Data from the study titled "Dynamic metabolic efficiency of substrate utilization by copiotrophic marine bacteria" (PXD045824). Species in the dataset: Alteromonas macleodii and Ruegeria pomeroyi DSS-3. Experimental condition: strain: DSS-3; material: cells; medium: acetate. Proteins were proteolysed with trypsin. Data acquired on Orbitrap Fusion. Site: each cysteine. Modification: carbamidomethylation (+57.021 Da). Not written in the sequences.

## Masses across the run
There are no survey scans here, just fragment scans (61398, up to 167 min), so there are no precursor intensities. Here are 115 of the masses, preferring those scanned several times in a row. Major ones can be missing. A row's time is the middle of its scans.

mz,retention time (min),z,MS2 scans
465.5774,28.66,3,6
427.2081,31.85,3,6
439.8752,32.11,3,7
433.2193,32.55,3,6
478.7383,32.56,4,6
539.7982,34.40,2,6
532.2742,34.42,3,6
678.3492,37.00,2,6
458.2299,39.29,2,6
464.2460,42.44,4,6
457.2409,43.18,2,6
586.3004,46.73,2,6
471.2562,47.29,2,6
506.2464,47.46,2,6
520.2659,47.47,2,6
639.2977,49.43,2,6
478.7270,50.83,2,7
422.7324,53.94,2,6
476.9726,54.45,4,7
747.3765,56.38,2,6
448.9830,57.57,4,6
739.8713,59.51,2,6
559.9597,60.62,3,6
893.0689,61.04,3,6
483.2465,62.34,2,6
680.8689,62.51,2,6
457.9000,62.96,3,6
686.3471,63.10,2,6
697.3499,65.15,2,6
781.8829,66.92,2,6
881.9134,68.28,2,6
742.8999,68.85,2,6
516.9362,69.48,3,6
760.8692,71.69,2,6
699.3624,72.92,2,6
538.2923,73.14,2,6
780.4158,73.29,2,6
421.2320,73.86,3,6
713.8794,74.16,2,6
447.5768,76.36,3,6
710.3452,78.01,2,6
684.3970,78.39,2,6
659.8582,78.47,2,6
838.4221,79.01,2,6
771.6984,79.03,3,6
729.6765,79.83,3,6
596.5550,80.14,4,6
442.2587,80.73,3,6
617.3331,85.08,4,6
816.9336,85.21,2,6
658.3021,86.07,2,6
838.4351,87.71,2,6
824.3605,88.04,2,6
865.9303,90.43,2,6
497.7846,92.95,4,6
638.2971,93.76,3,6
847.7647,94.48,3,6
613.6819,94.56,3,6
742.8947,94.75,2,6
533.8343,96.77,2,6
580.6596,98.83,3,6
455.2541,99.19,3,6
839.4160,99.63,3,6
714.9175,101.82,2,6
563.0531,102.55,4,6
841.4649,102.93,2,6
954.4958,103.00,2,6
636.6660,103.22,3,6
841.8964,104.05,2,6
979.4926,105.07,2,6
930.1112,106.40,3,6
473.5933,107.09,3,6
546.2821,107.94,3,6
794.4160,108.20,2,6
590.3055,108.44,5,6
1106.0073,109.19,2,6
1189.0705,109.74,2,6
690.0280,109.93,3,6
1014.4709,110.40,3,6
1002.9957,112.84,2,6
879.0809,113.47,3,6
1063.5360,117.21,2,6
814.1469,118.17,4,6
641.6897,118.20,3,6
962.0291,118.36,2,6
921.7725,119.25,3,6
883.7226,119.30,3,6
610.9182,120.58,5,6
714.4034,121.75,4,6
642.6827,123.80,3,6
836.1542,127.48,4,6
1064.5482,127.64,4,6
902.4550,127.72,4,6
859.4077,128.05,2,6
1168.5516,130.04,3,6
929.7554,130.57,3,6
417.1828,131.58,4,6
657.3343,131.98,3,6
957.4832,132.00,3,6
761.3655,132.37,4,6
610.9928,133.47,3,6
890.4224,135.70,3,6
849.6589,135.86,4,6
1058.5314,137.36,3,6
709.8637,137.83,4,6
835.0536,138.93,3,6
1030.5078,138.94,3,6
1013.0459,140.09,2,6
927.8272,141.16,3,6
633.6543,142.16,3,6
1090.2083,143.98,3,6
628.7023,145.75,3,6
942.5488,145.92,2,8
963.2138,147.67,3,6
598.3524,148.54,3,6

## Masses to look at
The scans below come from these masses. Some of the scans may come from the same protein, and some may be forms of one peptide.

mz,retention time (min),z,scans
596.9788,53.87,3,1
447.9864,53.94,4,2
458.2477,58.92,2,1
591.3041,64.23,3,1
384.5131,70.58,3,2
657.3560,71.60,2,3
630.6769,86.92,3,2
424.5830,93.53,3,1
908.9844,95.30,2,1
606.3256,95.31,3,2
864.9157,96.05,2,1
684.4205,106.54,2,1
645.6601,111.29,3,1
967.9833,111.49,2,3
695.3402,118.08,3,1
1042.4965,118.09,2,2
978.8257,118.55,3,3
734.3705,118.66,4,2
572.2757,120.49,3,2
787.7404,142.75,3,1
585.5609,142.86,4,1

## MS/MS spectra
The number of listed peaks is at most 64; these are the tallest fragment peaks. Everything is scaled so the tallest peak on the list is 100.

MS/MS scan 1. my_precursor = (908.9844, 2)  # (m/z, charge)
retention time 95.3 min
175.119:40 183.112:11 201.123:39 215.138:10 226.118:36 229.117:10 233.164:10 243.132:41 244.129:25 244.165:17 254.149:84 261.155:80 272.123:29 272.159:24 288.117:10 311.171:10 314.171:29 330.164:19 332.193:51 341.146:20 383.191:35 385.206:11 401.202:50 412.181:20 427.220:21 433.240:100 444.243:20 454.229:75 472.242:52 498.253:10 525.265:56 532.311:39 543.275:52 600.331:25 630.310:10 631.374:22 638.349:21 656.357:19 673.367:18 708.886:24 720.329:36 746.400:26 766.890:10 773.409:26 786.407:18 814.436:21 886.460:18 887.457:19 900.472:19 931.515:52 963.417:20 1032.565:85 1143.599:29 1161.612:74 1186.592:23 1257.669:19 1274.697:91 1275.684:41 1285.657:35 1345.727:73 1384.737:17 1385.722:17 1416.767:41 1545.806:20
Sequences that fit:
#1 ASIEAALETGKDVVTANK - 99%
Peak identities: 433.240 (y4+) | 1274.697 (y12+) | 1032.565 (y10+) | 254.149 (b3-H2O+) | 261.155 (y2+) | 454.229 (b5-H2O+) | 1161.612 (y11+) | 1345.727 (y13+) | 525.265 (b6-H2O+) | 472.242 (b5+) | 931.515 (y9+) | 543.275 (b6+) | 332.193 (y3+) | 401.202 (b4+) | 243.132 (internal IE) | 1416.767 (y14+) | 532.311 (y5+) | 201.123 (internal SI) | 1285.657 (b13+) | 383.191 (b4-H2O+) | 314.171 (internal IEA) | 1143.599 (y11-H2O+) | 272.123 (internal EAA) | 746.400 (y7+) | 773.409 (y15++) | 244.129 (y2-NH3+) | 272.159 (b3+) | 708.886 (y14++) | 1186.592 (b12+) | 631.374 (y6+) | 638.349 (b7-H2O+) | 1545.806 (y15+) | 444.243 (a5+) | 900.472 (precursor-NH3++) | 330.164 (internal SIE) | 656.357 (b7+) | 887.457 (b9+ M+1) | 1257.669 (y12-NH3+) | 673.367 (y13++) | 886.460 (b9+) | 1384.737 (b14+) | 244.165 (a3+) | 385.206 (internal IEAA) | 183.112 (internal SI-H2O) | 215.138 (internal IE-CO) | 288.117 (internal ETG)

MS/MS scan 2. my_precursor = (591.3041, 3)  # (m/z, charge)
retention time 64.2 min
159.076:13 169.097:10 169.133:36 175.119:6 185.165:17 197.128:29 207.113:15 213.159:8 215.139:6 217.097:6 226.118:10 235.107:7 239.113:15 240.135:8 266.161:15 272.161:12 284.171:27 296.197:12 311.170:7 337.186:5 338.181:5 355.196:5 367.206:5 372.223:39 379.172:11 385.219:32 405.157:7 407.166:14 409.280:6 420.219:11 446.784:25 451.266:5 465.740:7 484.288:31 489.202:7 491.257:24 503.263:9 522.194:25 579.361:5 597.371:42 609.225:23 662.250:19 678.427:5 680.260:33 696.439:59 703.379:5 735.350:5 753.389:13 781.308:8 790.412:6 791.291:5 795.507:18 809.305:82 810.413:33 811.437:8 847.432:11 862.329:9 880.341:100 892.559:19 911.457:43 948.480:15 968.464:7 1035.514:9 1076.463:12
Sequences that fit:
#1 (pyro)-QTGHDSAEAPVVIVTHK - 99%
Peak identities: 880.341 (b9+) | 809.305 (b8+) | 696.439 (y6+) | 597.371 (y5+) | 169.133 (internal PV-CO) | 680.260 (b7+) | 385.219 (y3+) | 484.288 (y4+) | 197.128 (internal PV) | 284.171 (y2+) | 522.194 (b5+) | 446.784 (y8++) | 609.225 (b6+) | 892.559 (y8+) | 662.250 (b7-H2O+) | 795.507 (y7+) | 185.165 (internal VI-CO) | 239.113 (internal TH) | 266.161 (y2-H2O+) | 407.166 (b4+) | 159.076 (internal TG) | 296.197 (internal PVV) | 1076.463 (b11+) | 379.172 (a4+) | 169.097 (internal AP) | 862.329 (b9-H2O+) | 213.159 (internal VI) | 781.308 (a8+) | 489.202 (b10++) | 405.157 (b8++) | 409.280 (internal PVVI) | 451.266 (internal IVTH) | 678.427 (y6-H2O+) | 579.361 (y5-H2O+) | 338.181 (internal VTH) | 367.206 (y3-H2O+) | 791.291 (b8-H2O+)
Apparently also in the isolation window: FSTGSSIMPQK, 2+, precursor 591.79. Ions: 235.107 (b2+) | 372.223 (y3+) | 503.263 (y4+) | 703.379 (y6+) | 790.412 (y7+) | 847.432 (y8+) | 948.480 (y9+) | 1035.514 (y10+)

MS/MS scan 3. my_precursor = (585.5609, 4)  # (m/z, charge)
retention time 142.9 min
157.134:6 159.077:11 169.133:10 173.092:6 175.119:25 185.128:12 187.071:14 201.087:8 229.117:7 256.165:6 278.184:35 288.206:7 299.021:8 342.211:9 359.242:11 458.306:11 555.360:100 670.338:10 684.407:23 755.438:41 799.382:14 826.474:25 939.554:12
Sequences that fit:
#1 ADLDAALEAMTAAGVLAAEPVALR - 99%
Peak identities: 555.360 (y5+) | 755.438 (y7+) | 278.184 (y5++) | 175.119 (y1+) | 826.474 (y8+) | 684.407 (y6+) | 799.382 (b8+) | 187.071 (b2+) | 939.554 (y9+) | 185.128 (internal AL) | 359.242 (y3+) | 159.077 (a2+) | 458.306 (y4+) | 670.338 (b7+) | 342.211 (y3-NH3+) | 201.087 (internal EA) | 288.206 (y2+) | 229.117 (internal DL) | 256.165 (internal AAL) | 173.092 (internal TA) | 157.134 (internal AL-CO)

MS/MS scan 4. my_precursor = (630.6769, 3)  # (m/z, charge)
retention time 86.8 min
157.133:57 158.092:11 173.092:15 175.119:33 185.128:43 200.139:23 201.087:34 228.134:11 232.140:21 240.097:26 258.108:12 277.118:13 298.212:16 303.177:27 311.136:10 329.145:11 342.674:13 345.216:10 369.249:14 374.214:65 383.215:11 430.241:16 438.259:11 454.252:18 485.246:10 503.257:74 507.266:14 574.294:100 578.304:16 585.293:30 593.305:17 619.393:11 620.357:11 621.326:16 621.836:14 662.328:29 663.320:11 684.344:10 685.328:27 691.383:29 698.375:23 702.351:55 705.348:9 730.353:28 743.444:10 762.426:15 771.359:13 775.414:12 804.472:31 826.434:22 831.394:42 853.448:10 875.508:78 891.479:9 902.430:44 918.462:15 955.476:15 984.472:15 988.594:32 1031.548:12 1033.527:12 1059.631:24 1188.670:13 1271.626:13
Sequences that fit:
#1 ALLAIHGQALAEQAEAAGR - 99%
Peak identities: 574.294 (y6+) | 875.508 (b9+) | 503.257 (y5+) | 374.214 (y4+) | 157.133 (a2+) | 702.351 (y7+) | 902.430 (y9+) | 185.128 (b2+) | 831.394 (y8+) | 201.087 (internal AE) | 175.119 (y1+) | 988.594 (b10+) | 804.472 (b8+) | 303.177 (y3+) | 685.328 (y7-NH3+) | 240.097 (internal EQ-H2O) | 1059.631 (b11+) | 232.140 (y2+) | 298.212 (b3+) | 173.092 (internal AE-CO) | 369.249 (b4+) | 342.674 (y7-H2O++) | 1188.670 (b12+) | 1271.626 (y13+) | 258.108 (internal EQ) | 619.393 (b6+) | 438.259 (b9++) | 329.145 (internal AEQ) | 158.092 (y1-NH3+) | 485.246 (y5-H2O+) | 311.136 (internal AEQ-H2O) | 853.448 (y17++) | 684.344 (y7-H2O+)
Apparently also in the isolation window: AAHEIAPDLLMPAGCPTK, 3+, precursor 631.32. Ions: 345.216 (y3+) | 593.305 (b6+) | 730.353 (y7+) | 918.462 (b9+) | 1031.548 (b10+)

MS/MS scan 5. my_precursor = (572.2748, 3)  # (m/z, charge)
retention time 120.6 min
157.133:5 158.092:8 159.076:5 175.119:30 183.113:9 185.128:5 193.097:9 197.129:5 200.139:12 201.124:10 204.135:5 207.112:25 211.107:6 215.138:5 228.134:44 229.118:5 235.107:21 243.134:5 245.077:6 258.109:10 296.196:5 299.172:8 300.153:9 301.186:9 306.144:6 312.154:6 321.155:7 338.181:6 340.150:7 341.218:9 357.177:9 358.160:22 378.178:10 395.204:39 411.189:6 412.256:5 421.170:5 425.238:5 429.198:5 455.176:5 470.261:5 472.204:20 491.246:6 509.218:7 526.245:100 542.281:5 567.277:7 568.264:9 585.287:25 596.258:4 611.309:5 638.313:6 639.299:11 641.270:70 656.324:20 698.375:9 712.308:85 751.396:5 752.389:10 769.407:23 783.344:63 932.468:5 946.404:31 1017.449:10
Sequences that fit:
#1 INLEDIAYAADMGYR - 99%
Peak identities: 526.245 (y4+) | 712.308 (y6+) | 641.270 (y5+) | 783.344 (y7+) | 228.134 (b2+) | 395.204 (y3+) | 946.404 (y8+) | 175.119 (y1+) | 207.112 (internal AY-CO) | 585.287 (b5+) | 769.407 (b7+) | 358.160 (internal LED) | 235.107 (internal AY) | 472.204 (internal NLED) | 200.139 (a2+) | 201.124 (internal DI-CO) | 1017.449 (y9+) | 752.389 (b7-NH3+) | 258.109 (internal AAD) | 378.178 (y3-NH3+) | 341.218 (b3+) | 300.153 (internal DIA) | 568.264 (b5-NH3+) | 357.177 (internal NLE) | 698.375 (b6+) | 158.092 (y1-NH3+) | 567.277 (b5-H2O+) | 321.155 (y2-NH3+) | 340.150 (internal LED-H2O) | 211.107 (b2-NH3+) | 338.181 (y2+) | 245.077 (internal ED) | 306.144 (internal AYA) | 429.198 (internal EDIA) | 932.468 (b8+) | 751.396 (b7-H2O+) | 185.128 (internal IA) | 421.170 (internal YAAD) | 157.133 (internal IA-CO) | 229.118 (internal DI) | 470.261 (b4+) | 215.138 (internal LE-CO) | 243.134 (internal LE)

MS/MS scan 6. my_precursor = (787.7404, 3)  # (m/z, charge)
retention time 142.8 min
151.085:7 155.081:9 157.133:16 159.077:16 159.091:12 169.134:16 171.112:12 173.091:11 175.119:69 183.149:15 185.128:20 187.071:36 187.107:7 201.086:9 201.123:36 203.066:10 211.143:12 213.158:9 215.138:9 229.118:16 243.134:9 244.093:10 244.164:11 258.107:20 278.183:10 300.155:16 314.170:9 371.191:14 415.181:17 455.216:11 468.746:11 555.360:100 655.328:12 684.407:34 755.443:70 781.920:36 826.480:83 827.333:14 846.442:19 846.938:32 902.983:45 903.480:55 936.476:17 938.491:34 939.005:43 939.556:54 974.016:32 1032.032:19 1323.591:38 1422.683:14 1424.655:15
Relative to scan 3, the neutral mass is about 21.98 Da heavier. The peaks in common include scan 3's b2+, y1+, y5+, y5++, y6+, y7+, y8+ and y9+.
Sequences that fit:
#1 ADLDAALEAMTAAGVLAAEPVALR, carrying a sodium ion in place of a proton (+21.982 Da) at an undetermined site - 90%
Peak identities: 555.360 (y5+) | 826.480 (y8+) | 755.443 (y7+) | 175.119 (y1+) | 903.480 (y18++ M+1) | 939.556 (y9+) | 902.983 (y18++) | 1323.591 (b14+) | 187.071 (b2+) | 201.123 (internal DL-CO) | 938.491 (y19++) | 684.407 (y6+) | 846.938 (y17++ M+1) | 974.016 (y20++) | 258.107 (internal DAA) | 185.128 (internal AL) | 846.442 (y17++) | 415.181 (b4+) | 157.133 (internal AL-CO) | 300.155 (b3+) | 229.118 (internal DL) | 159.077 (a2+) | 371.191 (internal LDAA) | 171.112 (internal VA) | 173.091 (internal TA) | 278.183 (y5++) | 201.086 (internal AE) | 213.158 (internal VL) | 155.081 (internal TA-H2O)

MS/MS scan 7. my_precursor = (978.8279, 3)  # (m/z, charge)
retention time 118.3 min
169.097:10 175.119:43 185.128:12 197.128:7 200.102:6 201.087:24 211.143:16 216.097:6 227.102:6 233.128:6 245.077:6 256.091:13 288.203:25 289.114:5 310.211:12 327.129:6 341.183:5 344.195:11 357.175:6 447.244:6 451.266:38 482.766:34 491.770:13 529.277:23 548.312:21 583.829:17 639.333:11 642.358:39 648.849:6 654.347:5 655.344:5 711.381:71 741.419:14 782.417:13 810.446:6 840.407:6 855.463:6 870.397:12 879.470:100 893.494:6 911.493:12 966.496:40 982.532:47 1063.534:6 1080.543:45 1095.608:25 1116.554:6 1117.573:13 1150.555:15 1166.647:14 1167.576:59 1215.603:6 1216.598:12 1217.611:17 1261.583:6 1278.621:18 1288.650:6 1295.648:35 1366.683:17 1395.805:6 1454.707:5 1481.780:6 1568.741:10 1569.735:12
Sequences that fit:
#1 LPVFGQPATALAEADSAQSNSPAPYYLR - 99%
Peak identities: 879.470 (y7+) | 711.381 (y5+) | 1167.576 (y10+) | 982.532 (b10+) | 1080.543 (y9+) | 175.119 (y1+) | 966.496 (y8+) | 642.358 (b6+) | 451.266 (y3+) | 1295.648 (y11+) | 288.203 (y2+) | 1095.608 (b11+) | 201.087 (internal AE) | 529.277 (internal PVFGQ) | 1278.621 (y11-NH3+) | 1366.683 (y12+) | 211.143 (b2+) | 1150.555 (y10-NH3+) | 1166.647 (b12+) | 782.417 (y6+) | 1569.735 (y14+ M+1) | 911.493 (b9+) | 310.211 (b3+) | 185.128 (internal AL) | 344.195 (internal PVF) | 1568.741 (y14+) | 169.097 (internal PA) | 197.128 (internal PV) | 1481.780 (b15+) | 200.102 (internal AQ) | 893.494 (b9-H2O+) | 1063.534 (y9-NH3+) | 216.097 (internal QS) | 810.446 (b8+) | 341.183 (internal PATA) | 289.114 (internal SNS)

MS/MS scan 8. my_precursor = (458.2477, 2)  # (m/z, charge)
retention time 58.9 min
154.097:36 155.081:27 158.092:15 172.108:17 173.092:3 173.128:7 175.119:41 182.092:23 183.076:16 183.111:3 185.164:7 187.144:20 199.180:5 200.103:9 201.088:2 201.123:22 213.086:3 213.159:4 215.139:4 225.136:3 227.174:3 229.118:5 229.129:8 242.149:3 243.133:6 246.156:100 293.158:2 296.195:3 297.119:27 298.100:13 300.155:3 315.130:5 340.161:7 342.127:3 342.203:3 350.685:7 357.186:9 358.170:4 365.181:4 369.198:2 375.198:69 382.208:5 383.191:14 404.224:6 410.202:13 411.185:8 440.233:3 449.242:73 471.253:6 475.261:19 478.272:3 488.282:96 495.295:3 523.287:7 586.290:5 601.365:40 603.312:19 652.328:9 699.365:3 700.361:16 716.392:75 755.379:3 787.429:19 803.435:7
Sequences that fit:
#1 QADLLEAR - 99%
Peak identities: 246.156 (y2+) | 488.282 (y4+) | 716.392 (y6+) | 449.242 (precursor-H2O++) | 375.198 (y3+) | 175.119 (y1+) | 601.365 (y5+) | 297.119 (b3-H2O+) | 182.092 (b2-H2O+) | 201.123 (internal DL-CO) | 787.429 (y7+) | 172.108 (a2+) | 183.076 (b2-NH3+) | 158.092 (y1-NH3+) | 298.100 (b3-NH3+) | 410.202 (b4-H2O+) | 652.328 (b6-H2O+) | 200.103 (b2+) | 357.186 (y3-H2O+) | 411.185 (b4-NH3+) | 229.129 (y2-NH3+) | 523.287 (b5-H2O+) | 243.133 (internal LE) | 471.253 (y4-NH3+) | 229.118 (internal DL) | 199.180 (internal LL-CO) | 315.130 (b3+) | 215.139 (internal LE-CO) | 358.170 (y3-NH3+) | 699.365 (y6-NH3+) | 342.203 (internal DLL) | 173.092 (internal EA-CO) | 227.174 (internal LL) | 300.155 (internal ADL) | 201.088 (internal EA)

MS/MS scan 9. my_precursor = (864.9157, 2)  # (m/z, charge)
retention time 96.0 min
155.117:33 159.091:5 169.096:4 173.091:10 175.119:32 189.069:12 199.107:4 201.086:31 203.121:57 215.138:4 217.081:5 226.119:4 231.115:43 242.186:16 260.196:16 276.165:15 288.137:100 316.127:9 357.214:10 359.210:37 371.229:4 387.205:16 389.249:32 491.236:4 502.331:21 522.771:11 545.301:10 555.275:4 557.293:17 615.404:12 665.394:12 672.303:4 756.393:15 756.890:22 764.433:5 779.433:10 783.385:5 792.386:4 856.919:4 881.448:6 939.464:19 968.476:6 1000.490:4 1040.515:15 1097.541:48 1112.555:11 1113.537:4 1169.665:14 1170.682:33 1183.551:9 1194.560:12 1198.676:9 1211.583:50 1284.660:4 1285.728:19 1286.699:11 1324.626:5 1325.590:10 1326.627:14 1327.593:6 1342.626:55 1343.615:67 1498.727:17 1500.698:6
Sequences that fit:
#1 VMGVMNGTCNYILTR - 99%
Peak identities: 288.137 (b3+) | 203.121 (a2+) | 1342.626 (y11+) | 1211.583 (y10+) | 1097.541 (y9+) | 231.115 (b2+) | 359.210 (a4+) | 175.119 (y1+) | 389.249 (y3+) | 502.331 (y4+) | 939.464 (y7+) | 1498.727 (y13+) | 387.205 (b4+) | 1040.515 (y8+) | 276.165 (y2+) | 1194.560 (y10-NH3+) | 665.394 (y5+) | 189.069 (internal MG) | 1325.590 (y11-NH3+) | 779.433 (y6+) | 1324.626 (y11-H2O+) | 215.138 (internal LT)

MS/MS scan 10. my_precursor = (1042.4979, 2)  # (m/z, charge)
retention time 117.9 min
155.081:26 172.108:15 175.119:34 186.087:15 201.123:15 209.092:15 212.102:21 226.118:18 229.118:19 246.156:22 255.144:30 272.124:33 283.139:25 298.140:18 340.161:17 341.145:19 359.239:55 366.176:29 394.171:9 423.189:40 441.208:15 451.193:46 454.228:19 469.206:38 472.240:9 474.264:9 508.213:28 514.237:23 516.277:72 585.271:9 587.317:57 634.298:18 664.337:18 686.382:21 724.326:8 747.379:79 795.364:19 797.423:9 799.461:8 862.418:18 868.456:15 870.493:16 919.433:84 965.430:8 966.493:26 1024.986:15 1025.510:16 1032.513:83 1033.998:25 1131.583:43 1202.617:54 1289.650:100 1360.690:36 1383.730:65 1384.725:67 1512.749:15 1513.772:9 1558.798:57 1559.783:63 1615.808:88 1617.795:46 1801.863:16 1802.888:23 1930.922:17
Sequences that fit:
#1 GPGAGEGPTASAVLGDICDIAR - 90%
Peak identities: 1289.650 (y12+) | 1615.808 (y16+) | 919.433 (y8+) | 1032.513 (y9+) | 747.379 (y6+) | 1558.798 (y15+) | 359.239 (y3+) | 1202.617 (y11+) | 451.193 (b6-H2O+) | 1131.583 (y10+) | 469.206 (b6+) | 1360.690 (y13+) | 175.119 (y1+) | 255.144 (a4+) | 508.213 (b7-H2O+) | 155.081 (b2+) | 1033.998 (precursor-NH3++) | 283.139 (b4+) | 246.156 (y2+) | 212.102 (b3+) | 795.364 (b10+) | 229.118 (internal DI) | 341.145 (internal GEGP) | 634.298 (y5+) | 226.118 (internal PGA) | 340.161 (b5+) | 1801.863 (y18+) | 186.087 (internal GAG) | 441.208 (a6+) | 201.123 (internal DI-CO) | 474.264 (y4+) | 724.326 (b9+)

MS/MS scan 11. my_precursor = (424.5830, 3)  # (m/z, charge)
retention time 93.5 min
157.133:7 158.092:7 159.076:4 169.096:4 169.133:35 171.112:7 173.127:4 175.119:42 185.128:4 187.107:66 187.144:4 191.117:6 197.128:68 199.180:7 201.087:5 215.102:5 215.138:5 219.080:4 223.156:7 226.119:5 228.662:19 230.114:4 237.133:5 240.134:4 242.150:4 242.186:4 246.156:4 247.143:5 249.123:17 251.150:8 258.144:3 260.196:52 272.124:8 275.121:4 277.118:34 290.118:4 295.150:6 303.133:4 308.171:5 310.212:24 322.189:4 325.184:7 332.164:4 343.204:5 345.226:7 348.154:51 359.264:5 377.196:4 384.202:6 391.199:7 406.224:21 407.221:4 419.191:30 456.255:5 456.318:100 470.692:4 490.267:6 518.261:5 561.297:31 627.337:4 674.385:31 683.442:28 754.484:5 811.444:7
Sequences that fit:
#1 FEAAVAGGIPVIK - 99%
Peak identities: 456.318 (y4+) | 260.196 (y2+) | 348.154 (b3+) | 277.118 (b2+) | 419.191 (b4+) | 683.442 (y7+) | 310.212 (internal IPV) | 228.662 (y4++) | 249.123 (a2+) | 272.124 (internal EAA) | 325.184 (internal GGIP) | 391.199 (a4+) | 490.267 (a5+) | 359.264 (y3+) | 518.261 (b5+) | 754.484 (y8+) | 242.186 (y2-H2O+) | 242.150 (internal AAV)

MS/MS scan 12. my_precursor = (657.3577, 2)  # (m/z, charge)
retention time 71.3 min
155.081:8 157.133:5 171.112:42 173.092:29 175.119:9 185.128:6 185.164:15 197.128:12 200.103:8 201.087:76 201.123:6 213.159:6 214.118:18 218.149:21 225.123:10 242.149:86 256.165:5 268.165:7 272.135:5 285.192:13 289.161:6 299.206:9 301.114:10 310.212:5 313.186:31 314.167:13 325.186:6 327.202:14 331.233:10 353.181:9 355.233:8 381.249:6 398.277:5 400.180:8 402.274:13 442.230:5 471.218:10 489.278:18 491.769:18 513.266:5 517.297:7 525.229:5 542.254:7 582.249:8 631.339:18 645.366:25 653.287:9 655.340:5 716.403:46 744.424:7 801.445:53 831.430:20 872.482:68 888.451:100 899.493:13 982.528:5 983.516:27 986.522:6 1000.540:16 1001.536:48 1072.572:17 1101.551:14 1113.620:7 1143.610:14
Sequences that fit:
#1 VAAALGDAGVSINR - 90%
Peak identities: 888.451 (y9+) | 242.149 (b3+) | 1001.536 (y10+) | 716.403 (y7+) | 171.112 (b2+) | 313.186 (b4+) | 983.516 (y10-H2O+) | 645.366 (y6+) | 831.430 (y8+) | 489.278 (y4+) | 214.118 (internal AAA) | 1072.572 (y11+) | 327.202 (internal AAAL) | 1143.610 (y12+) | 285.192 (a4+) | 301.114 (internal GDAG) | 175.119 (y1+) | 201.123 (internal SI) | 289.161 (y2+) | 185.128 (internal AL) | 157.133 (internal AL-CO) | 272.135 (y2-NH3+) | 256.165 (internal AAL)

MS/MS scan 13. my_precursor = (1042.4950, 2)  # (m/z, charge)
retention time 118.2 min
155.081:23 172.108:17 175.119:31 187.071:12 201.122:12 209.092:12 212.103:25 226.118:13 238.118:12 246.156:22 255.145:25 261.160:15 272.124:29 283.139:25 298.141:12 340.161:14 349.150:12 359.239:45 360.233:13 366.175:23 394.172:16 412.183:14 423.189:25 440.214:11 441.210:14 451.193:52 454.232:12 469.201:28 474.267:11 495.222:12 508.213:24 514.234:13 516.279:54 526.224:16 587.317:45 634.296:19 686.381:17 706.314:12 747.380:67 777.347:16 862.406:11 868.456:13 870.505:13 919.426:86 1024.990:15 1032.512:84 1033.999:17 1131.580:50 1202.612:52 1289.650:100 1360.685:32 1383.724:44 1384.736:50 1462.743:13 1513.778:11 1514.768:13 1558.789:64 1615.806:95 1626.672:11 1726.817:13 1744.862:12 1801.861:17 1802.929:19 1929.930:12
Same precursor as scan 10 and at about the same time. The peaks in common include scan 10's y9+, y10+, y11+, y12+, y13+, y15+, y16+ and y18+.
Sequences that fit:
#1 GPGAGEGPTASAVLGDICDIAR - 90%
Peak identities: 1289.650 (y12+) | 1615.806 (y16+) | 919.426 (y8+) | 1032.512 (y9+) | 747.380 (y6+) | 1558.789 (y15+) | 1202.612 (y11+) | 451.193 (b6-H2O+) | 1131.580 (y10+) | 359.239 (y3+) | 1360.685 (y13+) | 175.119 (y1+) | 469.201 (b6+) | 212.103 (b3+) | 255.145 (a4+) | 283.139 (b4+) | 508.213 (b7-H2O+) | 155.081 (b2+) | 246.156 (y2+) | 634.296 (y5+) | 1033.999 (precursor-NH3++) | 1801.861 (y18+) | 526.224 (b7+) | 777.347 (b10-H2O+) | 340.161 (b5+) | 412.183 (internal PGAGE) | 441.210 (a6+) | 226.118 (internal PGA) | 187.071 (internal GE) | 706.314 (b9-H2O+) | 1744.862 (y17+) | 1929.930 (y20+) | 474.267 (y4+) | 862.406 (y7+)

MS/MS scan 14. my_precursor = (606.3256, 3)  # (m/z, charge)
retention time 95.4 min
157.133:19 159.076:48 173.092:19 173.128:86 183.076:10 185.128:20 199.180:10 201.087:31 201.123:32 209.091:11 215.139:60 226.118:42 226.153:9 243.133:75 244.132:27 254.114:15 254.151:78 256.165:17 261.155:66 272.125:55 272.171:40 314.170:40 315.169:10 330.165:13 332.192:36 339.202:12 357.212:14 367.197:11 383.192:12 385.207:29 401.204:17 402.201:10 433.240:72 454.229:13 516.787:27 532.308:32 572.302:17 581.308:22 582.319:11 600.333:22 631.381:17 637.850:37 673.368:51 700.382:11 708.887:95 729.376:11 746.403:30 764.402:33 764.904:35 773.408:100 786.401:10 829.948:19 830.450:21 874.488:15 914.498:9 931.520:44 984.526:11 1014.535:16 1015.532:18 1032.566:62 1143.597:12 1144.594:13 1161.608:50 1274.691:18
Same neutral mass as scan 1, at another charge and at about the same time. Recurring here: that scan's y7+, y9+, y10+, y11+, y12+, y13++, y14++ and y15++.
Sequences that fit:
#1 ASIEAALETGKDVVTANK - 99%
Peak identities: 773.408 (y15++) | 708.887 (y14++) | 173.128 (internal SI-CO) | 254.151 (b3-H2O+) | 243.133 (internal IE) | 433.240 (y4+) | 261.155 (y2+) | 1032.566 (y10+) | 215.139 (internal IE-CO) | 272.125 (internal EAA) | 673.368 (y13++) | 1161.608 (y11+) | 159.076 (b2+) | 931.520 (y9+) | 314.170 (internal IEA) | 637.850 (y12++) | 332.192 (y3+) | 764.904 (y15-H2O++ M+1) | 764.402 (y15-H2O++) | 201.123 (internal SI) | 532.308 (y5+) | 201.087 (internal EA) | 746.403 (y7+) | 385.207 (internal IEAA) | 516.787 (y10++) | 244.132 (y2-NH3+) | 581.308 (y11++) | 830.450 (y16++ M+1) | 185.128 (internal AL) | 173.092 (internal TA) | 157.133 (internal AL-CO) | 829.948 (y16++) | 1015.532 (y10-NH3+) | 1274.691 (y12+) | 631.381 (y6+) | 572.302 (y11-H2O++) | 401.204 (b4+) | 256.165 (internal AAL) | 254.114 (internal EAA-H2O) | 330.165 (internal SIE) | 1144.594 (y11-H2O+ M+1) | 454.229 (b5-H2O+) | 383.192 (b4-H2O+) | 1143.597 (y11-H2O+) | 729.376 (y7-NH3+) | 402.201 (internal TGKD) | 315.169 (y3-NH3+) | 183.076 (internal EA-H2O) | 914.498 (y9-NH3+)

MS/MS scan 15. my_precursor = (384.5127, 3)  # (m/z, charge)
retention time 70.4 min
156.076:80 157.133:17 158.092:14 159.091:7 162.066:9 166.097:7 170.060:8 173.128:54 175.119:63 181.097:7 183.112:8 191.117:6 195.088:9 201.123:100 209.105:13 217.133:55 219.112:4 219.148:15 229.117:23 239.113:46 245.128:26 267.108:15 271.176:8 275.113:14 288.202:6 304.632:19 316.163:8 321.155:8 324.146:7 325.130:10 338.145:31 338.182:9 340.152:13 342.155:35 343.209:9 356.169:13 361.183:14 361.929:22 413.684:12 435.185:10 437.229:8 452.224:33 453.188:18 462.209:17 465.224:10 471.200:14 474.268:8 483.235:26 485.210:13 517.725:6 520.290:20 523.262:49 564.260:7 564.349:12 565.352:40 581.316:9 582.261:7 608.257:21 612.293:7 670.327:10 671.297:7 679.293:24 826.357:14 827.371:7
Sequences that fit: none found

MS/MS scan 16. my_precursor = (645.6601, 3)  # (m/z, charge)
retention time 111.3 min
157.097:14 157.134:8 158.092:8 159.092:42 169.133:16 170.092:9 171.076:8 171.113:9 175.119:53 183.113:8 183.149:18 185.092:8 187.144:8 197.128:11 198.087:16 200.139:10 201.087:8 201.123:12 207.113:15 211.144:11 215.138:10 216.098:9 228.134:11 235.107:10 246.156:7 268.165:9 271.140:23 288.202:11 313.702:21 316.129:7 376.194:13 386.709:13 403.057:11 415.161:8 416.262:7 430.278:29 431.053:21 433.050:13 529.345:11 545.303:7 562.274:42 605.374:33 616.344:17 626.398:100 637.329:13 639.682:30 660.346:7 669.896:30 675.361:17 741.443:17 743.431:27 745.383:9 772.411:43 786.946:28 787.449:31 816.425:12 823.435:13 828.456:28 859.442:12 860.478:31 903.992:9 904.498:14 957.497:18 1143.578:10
Sequences that fit:
#1 GVNLSSYAWESDPVALAR - 99%
Peak identities: 626.398 (y6+) | 175.119 (y1+) | 159.092 (immonium W) | 430.278 (y4+) | 828.456 (y8+) | 271.140 (b3+) | 313.702 (y6++) | 957.497 (y9+) | 157.097 (b2+) | 529.345 (y5+) | 1143.578 (y10+) | 268.165 (internal PVA) | 158.092 (y1-NH3+) | 246.156 (y2+)

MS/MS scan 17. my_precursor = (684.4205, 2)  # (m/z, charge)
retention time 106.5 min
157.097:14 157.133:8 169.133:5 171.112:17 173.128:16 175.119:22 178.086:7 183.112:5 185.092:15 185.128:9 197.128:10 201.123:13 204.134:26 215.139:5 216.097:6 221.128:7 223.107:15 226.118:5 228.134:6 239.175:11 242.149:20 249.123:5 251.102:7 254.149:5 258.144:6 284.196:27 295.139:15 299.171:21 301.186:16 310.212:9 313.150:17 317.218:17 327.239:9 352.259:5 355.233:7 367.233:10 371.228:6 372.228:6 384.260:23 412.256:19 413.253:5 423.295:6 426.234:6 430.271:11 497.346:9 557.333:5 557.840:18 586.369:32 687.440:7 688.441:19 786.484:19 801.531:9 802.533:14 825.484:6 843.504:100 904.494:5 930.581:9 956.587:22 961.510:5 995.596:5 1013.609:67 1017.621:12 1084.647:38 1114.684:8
Sequences that fit:
#1 LGIAGLGTVGVGVVR - 99%
Peak identities: 843.504 (y9+) | 1013.609 (y11+) | 1084.647 (y12+) | 586.369 (y6+) | 284.196 (b3+) | 384.260 (a5+) | 175.119 (y1+) | 956.587 (y10+) | 299.171 (internal GIAG) | 242.149 (internal GIA) | 786.484 (y8+) | 412.256 (b5+) | 171.112 (b2+) | 173.128 (internal TV-CO) | 157.097 (internal VG) | 201.123 (internal TV) | 430.271 (y4+) | 185.128 (internal IA) | 327.239 (a4+) | 157.133 (internal IA-CO) | 355.233 (b4+) | 258.144 (internal GTV) | 825.484 (y9-H2O+) | 228.134 (internal GLG) | 371.228 (internal LGTV) | 183.112 (internal TV-H2O) | 995.596 (b12+) | 413.253 (y4-NH3+)

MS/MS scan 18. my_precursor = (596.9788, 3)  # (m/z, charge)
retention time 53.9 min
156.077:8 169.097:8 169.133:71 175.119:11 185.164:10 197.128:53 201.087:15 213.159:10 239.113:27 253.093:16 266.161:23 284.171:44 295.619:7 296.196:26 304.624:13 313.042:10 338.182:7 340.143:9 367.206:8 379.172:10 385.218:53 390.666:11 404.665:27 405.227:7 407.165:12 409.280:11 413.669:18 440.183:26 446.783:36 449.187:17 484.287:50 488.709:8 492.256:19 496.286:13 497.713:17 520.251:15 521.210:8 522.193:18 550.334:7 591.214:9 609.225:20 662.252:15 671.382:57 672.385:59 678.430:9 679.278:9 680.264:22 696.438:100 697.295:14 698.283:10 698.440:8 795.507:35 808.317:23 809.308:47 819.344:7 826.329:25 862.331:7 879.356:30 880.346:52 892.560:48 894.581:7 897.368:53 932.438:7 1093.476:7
Compared with scan 2, the neutral mass is about 17.02 Da heavier. Shared peaks include that scan's y2+, y3+, y4+, y6+, y7+, y8+ and y8++. Shifted by that mass, divided by the ion's charge: that scan's b7+ to 697.295, b8+ to 826.329, b8++ to 413.669, b9+ to 897.368, b10++ to 497.713.
Sequences that fit:
#1 QTGHDSAEAPVVIVTHK - 99%
Peak identities: 696.438 (y6+) | 169.133 (internal PV-CO) | 197.128 (internal PV) | 897.368 (b9+) | 385.218 (y3+) | 880.346 (b9-NH3+) | 484.287 (y4+) | 892.560 (y8+) | 809.308 (b8-NH3+) | 284.171 (y2+) | 446.783 (y8++) | 795.507 (y7+) | 879.356 (b9-H2O+) | 404.665 (b8-H2O++) | 239.113 (internal TH) | 296.196 (internal PVV) | 440.183 (b9-H2O++) | 826.329 (b8+) | 266.161 (y2-H2O+) | 808.317 (b8-H2O+) | 680.264 (b7-NH3+) | 609.225 (b6-NH3+) | 413.669 (b8++) | 522.193 (b5-NH3+) | 449.187 (b9++) | 497.713 (b10++) | 253.093 (internal HD) | 201.087 (internal AE) | 697.295 (b7+) | 304.624 (b6-H2O++) | 407.165 (b4-NH3+) | 409.280 (internal PVVI) | 185.164 (internal VI-CO) | 213.159 (internal VI) | 679.278 (b7-H2O+) | 340.143 (b7-H2O++) | 678.430 (y6-H2O+) | 367.206 (y3-H2O+) | 488.709 (b10-H2O++) | 521.210 (b5-H2O+) | 169.097 (internal AP) | 338.182 (internal VTH)

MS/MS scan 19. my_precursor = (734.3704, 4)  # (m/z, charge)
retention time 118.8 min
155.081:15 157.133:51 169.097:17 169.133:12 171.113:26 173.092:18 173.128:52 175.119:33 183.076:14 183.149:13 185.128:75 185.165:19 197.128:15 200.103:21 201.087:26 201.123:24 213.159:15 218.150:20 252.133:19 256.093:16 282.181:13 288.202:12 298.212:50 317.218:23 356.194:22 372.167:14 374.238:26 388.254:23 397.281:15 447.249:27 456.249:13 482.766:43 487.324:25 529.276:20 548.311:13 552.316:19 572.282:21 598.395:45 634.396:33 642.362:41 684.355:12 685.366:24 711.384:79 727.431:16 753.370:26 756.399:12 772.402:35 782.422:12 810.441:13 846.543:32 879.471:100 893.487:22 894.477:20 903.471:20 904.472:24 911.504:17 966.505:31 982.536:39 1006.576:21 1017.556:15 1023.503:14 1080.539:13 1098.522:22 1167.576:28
The same neutral mass as scan 7, in a different charge state. Shared peaks include that scan's y1+, y2+, y5+, y6+, y7+, y8+, y9+ and y10+.
Sequences that fit:
#1 LPVFGQPATALAEADSAQSNSPAPYYLR - 90%
Peak identities: 879.471 (y7+) | 711.384 (y5+) | 642.362 (b6+) | 982.536 (b10+) | 175.119 (y1+) | 966.505 (y8+) | 1167.576 (y10+) | 356.194 (y5++) | 1098.522 (y21++) | 893.487 (b9-H2O+) | 894.477 (b9-NH3+) | 529.276 (internal PVFGQ) | 911.504 (b9+) | 1080.539 (y9+) | 183.149 (a2+) | 810.441 (b8+) | 782.422 (y6+) | 288.202 (y2+)
Apparently also in the isolation window: VAEGLDVAVAQGALSEAEVGALK, 3+, precursor 733.06. Ions: 171.113 (b2+) | 388.254 (y4+) | 487.324 (y5+) | 684.355 (b7+) | 903.471 (y9+)

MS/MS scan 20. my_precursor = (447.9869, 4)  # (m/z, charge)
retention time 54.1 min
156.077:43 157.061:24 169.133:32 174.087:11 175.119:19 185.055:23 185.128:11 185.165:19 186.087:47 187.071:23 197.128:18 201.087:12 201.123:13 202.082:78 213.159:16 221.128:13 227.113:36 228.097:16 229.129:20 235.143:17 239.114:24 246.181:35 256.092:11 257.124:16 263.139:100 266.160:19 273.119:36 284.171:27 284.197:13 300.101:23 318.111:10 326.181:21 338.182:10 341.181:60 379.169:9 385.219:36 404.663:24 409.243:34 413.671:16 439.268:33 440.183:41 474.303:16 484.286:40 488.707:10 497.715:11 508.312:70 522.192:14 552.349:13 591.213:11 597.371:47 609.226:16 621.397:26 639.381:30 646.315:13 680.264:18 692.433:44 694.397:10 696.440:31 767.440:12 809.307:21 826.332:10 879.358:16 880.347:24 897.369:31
The same neutral mass as scan 18, at another charge and at about the same time. Recurring here: scan 18's b8+, b8++, b9+, b10++, y2+, y3+, y4+ and y6+.
Sequences that fit:
#1 QTGHDSAEAPVVIVTHK - 99%
Peak identities: 597.371 (y5+) | 440.183 (b9-H2O++) | 484.286 (y4+) | 385.219 (y3+) | 897.369 (b9+) | 696.440 (y6+) | 284.171 (y2+) | 404.663 (b8-H2O++) | 880.347 (b9-NH3+) | 809.307 (b8-NH3+) | 266.160 (y2-H2O+) | 680.264 (b7-NH3+) | 609.226 (b6-NH3+) | 413.671 (b8++) | 879.358 (b9-H2O+) | 522.192 (b5-NH3+) | 497.715 (b10++) | 826.332 (b8+) | 488.707 (b10-H2O++) | 338.182 (internal VTH)
Apparently also in the isolation window: SNAIVYVK, 2+, precursor 447.26. Ions: 202.082 (b2+) | 246.181 (y2+) | 273.119 (b3+) | 409.243 (y3+) | 508.312 (y4+) | 621.397 (y5+) | 692.433 (y6+)

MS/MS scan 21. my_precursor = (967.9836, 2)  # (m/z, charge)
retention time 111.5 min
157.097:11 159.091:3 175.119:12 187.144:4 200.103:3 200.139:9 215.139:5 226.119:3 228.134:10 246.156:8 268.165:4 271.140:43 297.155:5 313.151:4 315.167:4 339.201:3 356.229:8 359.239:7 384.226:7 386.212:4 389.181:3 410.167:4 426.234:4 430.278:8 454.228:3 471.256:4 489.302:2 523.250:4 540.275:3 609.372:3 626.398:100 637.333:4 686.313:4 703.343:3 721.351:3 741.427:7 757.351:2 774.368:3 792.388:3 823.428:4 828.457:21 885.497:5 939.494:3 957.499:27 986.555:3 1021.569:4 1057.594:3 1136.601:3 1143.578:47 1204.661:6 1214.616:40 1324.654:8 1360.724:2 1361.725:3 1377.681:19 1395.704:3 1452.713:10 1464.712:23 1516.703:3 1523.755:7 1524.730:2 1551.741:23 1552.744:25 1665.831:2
Same neutral mass as scan 16, in a different charge state and at about the same time. Recurring here: scan 16's b3+, y1+, y2+, y4+, y6+, y8+, y9+ and y10+.
Sequences that fit:
#1 GVNLSSYAWESDPVALAR - 99%
Peak identities: 626.398 (y6+) | 1143.578 (y10+) | 271.140 (b3+) | 1214.616 (y11+) | 957.499 (y9+) | 1552.744 (y14+ M+1) | 1464.712 (y13+) | 1551.741 (y14+) | 828.457 (y8+) | 1377.681 (y12+) | 175.119 (y1+) | 157.097 (b2+) | 228.134 (internal NL) | 200.139 (internal NL-CO) | 246.156 (y2+) | 430.278 (y4+) | 356.229 (a4+) | 384.226 (b4+) | 359.239 (y3+) | 741.427 (y7+) | 297.155 (internal NLS-H2O) | 268.165 (internal PVA) | 315.167 (internal NLS) | 471.256 (b5+) | 159.091 (immonium W) | 540.275 (b6-H2O+) | 609.372 (y6-NH3+) | 454.228 (b5-NH3+) | 792.388 (b8+) | 703.343 (b7-H2O+) | 939.494 (y9-H2O+) | 721.351 (b7+)

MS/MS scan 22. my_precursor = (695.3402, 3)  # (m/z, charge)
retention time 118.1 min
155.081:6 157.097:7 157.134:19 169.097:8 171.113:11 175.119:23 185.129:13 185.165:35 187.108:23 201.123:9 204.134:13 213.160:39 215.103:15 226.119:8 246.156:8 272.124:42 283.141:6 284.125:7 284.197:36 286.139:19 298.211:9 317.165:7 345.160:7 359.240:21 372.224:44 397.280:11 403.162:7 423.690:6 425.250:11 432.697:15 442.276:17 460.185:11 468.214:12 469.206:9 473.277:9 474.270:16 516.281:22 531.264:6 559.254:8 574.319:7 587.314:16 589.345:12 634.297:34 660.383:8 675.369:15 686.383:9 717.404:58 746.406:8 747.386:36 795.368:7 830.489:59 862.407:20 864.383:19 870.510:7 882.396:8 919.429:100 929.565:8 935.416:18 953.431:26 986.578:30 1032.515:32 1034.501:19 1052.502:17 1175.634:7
Same neutral mass as scan 10, in a different charge state and at about the same time. The peaks in common include that scan's y1+, y2+, y3+, y4+, y5+, y6+, y8+ and y9+.
Sequences that fit:
#1 GPGAGEGPTASAVLGDICDIAR - 99%
Peak identities: 919.429 (y8+) | 747.386 (y6+) | 284.197 (internal AVL) | 634.297 (y5+) | 1032.515 (y9+) | 953.431 (b12+) | 175.119 (y1+) | 359.240 (y3+) | 862.407 (y7+) | 864.383 (b11-H2O+) | 1034.501 (b13-H2O+) | 286.139 (internal LGD) | 935.416 (b12-H2O+) | 1052.502 (b13+) | 474.270 (y4+) | 460.185 (internal CDIA) | 469.206 (b6+) | 882.396 (b11+) | 246.156 (y2+) | 226.119 (internal PGA) | 284.125 (internal EGP) | 795.368 (b10+) | 155.081 (b2+) | 283.141 (b4+)

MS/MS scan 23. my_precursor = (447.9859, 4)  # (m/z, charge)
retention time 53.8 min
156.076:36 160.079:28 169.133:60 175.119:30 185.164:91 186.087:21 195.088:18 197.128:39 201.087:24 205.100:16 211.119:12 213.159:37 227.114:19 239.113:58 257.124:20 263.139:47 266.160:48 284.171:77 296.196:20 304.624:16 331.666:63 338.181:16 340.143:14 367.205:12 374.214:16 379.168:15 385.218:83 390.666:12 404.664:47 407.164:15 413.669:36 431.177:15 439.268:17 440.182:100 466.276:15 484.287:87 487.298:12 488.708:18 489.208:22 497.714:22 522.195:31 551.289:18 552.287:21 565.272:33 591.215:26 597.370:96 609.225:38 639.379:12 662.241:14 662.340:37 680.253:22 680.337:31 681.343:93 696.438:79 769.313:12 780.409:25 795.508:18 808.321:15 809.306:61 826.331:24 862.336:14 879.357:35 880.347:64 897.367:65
The same neutral mass as scan 18, in a different charge state and at about the same time. The peaks in common include scan 18's b8++, b9+, b10++, y2+, y3+, y4+, y6+ and y7+.
Sequences that fit:
#1 QTGHDSAEAPVVIVTHK - 99%
Peak identities: 440.182 (b9-H2O++) | 597.370 (y5+) | 185.164 (internal VI-CO) | 484.287 (y4+) | 385.218 (y3+) | 696.438 (y6+) | 284.171 (y2+) | 897.367 (b9+) | 880.347 (b9-NH3+) | 809.306 (b8-NH3+) | 169.133 (internal PV-CO) | 239.113 (internal TH) | 266.160 (y2-H2O+) | 404.664 (b8-H2O++) | 197.128 (internal PV) | 609.225 (b6-NH3+) | 213.159 (internal VI) | 413.669 (b8++) | 879.357 (b9-H2O+) | 522.195 (b5-NH3+) | 780.409 (y15++) | 826.331 (b8+) | 201.087 (internal AE) | 497.714 (b10++) | 489.208 (b10-H2O++ M+1) | 296.196 (internal PVV) | 488.708 (b10-H2O++) | 195.088 (internal GH) | 795.508 (y7+) | 304.624 (b6-H2O++) | 338.181 (internal VTH) | 808.321 (b8-H2O+) | 407.164 (b4-NH3+) | 466.276 (y4-H2O+) | 340.143 (b7-H2O++) | 367.205 (y3-H2O+) | 211.119 (internal TH-CO)

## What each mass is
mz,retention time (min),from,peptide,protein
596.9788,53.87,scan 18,QTGHDSAEAPVVIVTHK,hom
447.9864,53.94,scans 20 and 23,QTGHDSAEAPVVIVTHK,hom
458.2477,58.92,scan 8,QADLLEAR,hom
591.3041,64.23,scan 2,(pyro)-QTGHDSAEAPVVIVTHK,hom
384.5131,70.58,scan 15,unassigned,-
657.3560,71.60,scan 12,VAAALGDAGVSINR,hom
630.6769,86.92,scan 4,ALLAIHGQALAEQAEAAGR,hom
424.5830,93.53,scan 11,FEAAVAGGIPVIK,hom
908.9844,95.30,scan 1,ASIEAALETGKDVVTANK,hom
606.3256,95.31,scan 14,ASIEAALETGKDVVTANK,hom
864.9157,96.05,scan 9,VMGVMNGTCNYILTR,hom
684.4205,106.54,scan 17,LGIAGLGTVGVGVVR,hom
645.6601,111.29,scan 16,GVNLSSYAWESDPVALAR,hom
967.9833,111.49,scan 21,GVNLSSYAWESDPVALAR,hom
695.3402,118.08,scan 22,GPGAGEGPTASAVLGDICDIAR,hom
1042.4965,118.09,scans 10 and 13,GPGAGEGPTASAVLGDICDIAR,hom
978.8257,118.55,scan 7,LPVFGQPATALAEADSAQSNSPAPYYLR,hom
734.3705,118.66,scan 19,LPVFGQPATALAEADSAQSNSPAPYYLR,hom
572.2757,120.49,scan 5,INLEDIAYAADMGYR,hom
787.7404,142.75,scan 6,ADLDAALEAMTAAGVLAAEPVALR with a sodium ion in place of a proton (+21.982 Da); the site is not settled,hom
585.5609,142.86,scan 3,ADLDAALEAMTAAGVLAAEPVALR,hom

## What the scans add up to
- Scans 1, 2, 3, 4, 5, 6, 7, 8, 9, 10, 11, 12, 13, 14, 16, 17, 18, 19, 20, 21, 22 and 23: 13 peptides of Homoserine dehydrogenase (hom, Q5LSN3). These scans cover residues 7-21, 26-33, 53-70, 90-126, 130-142, 156-170, 233-247, 300-321, 325-352, 365-378, 381-397 and 401-424 of its 428 residues.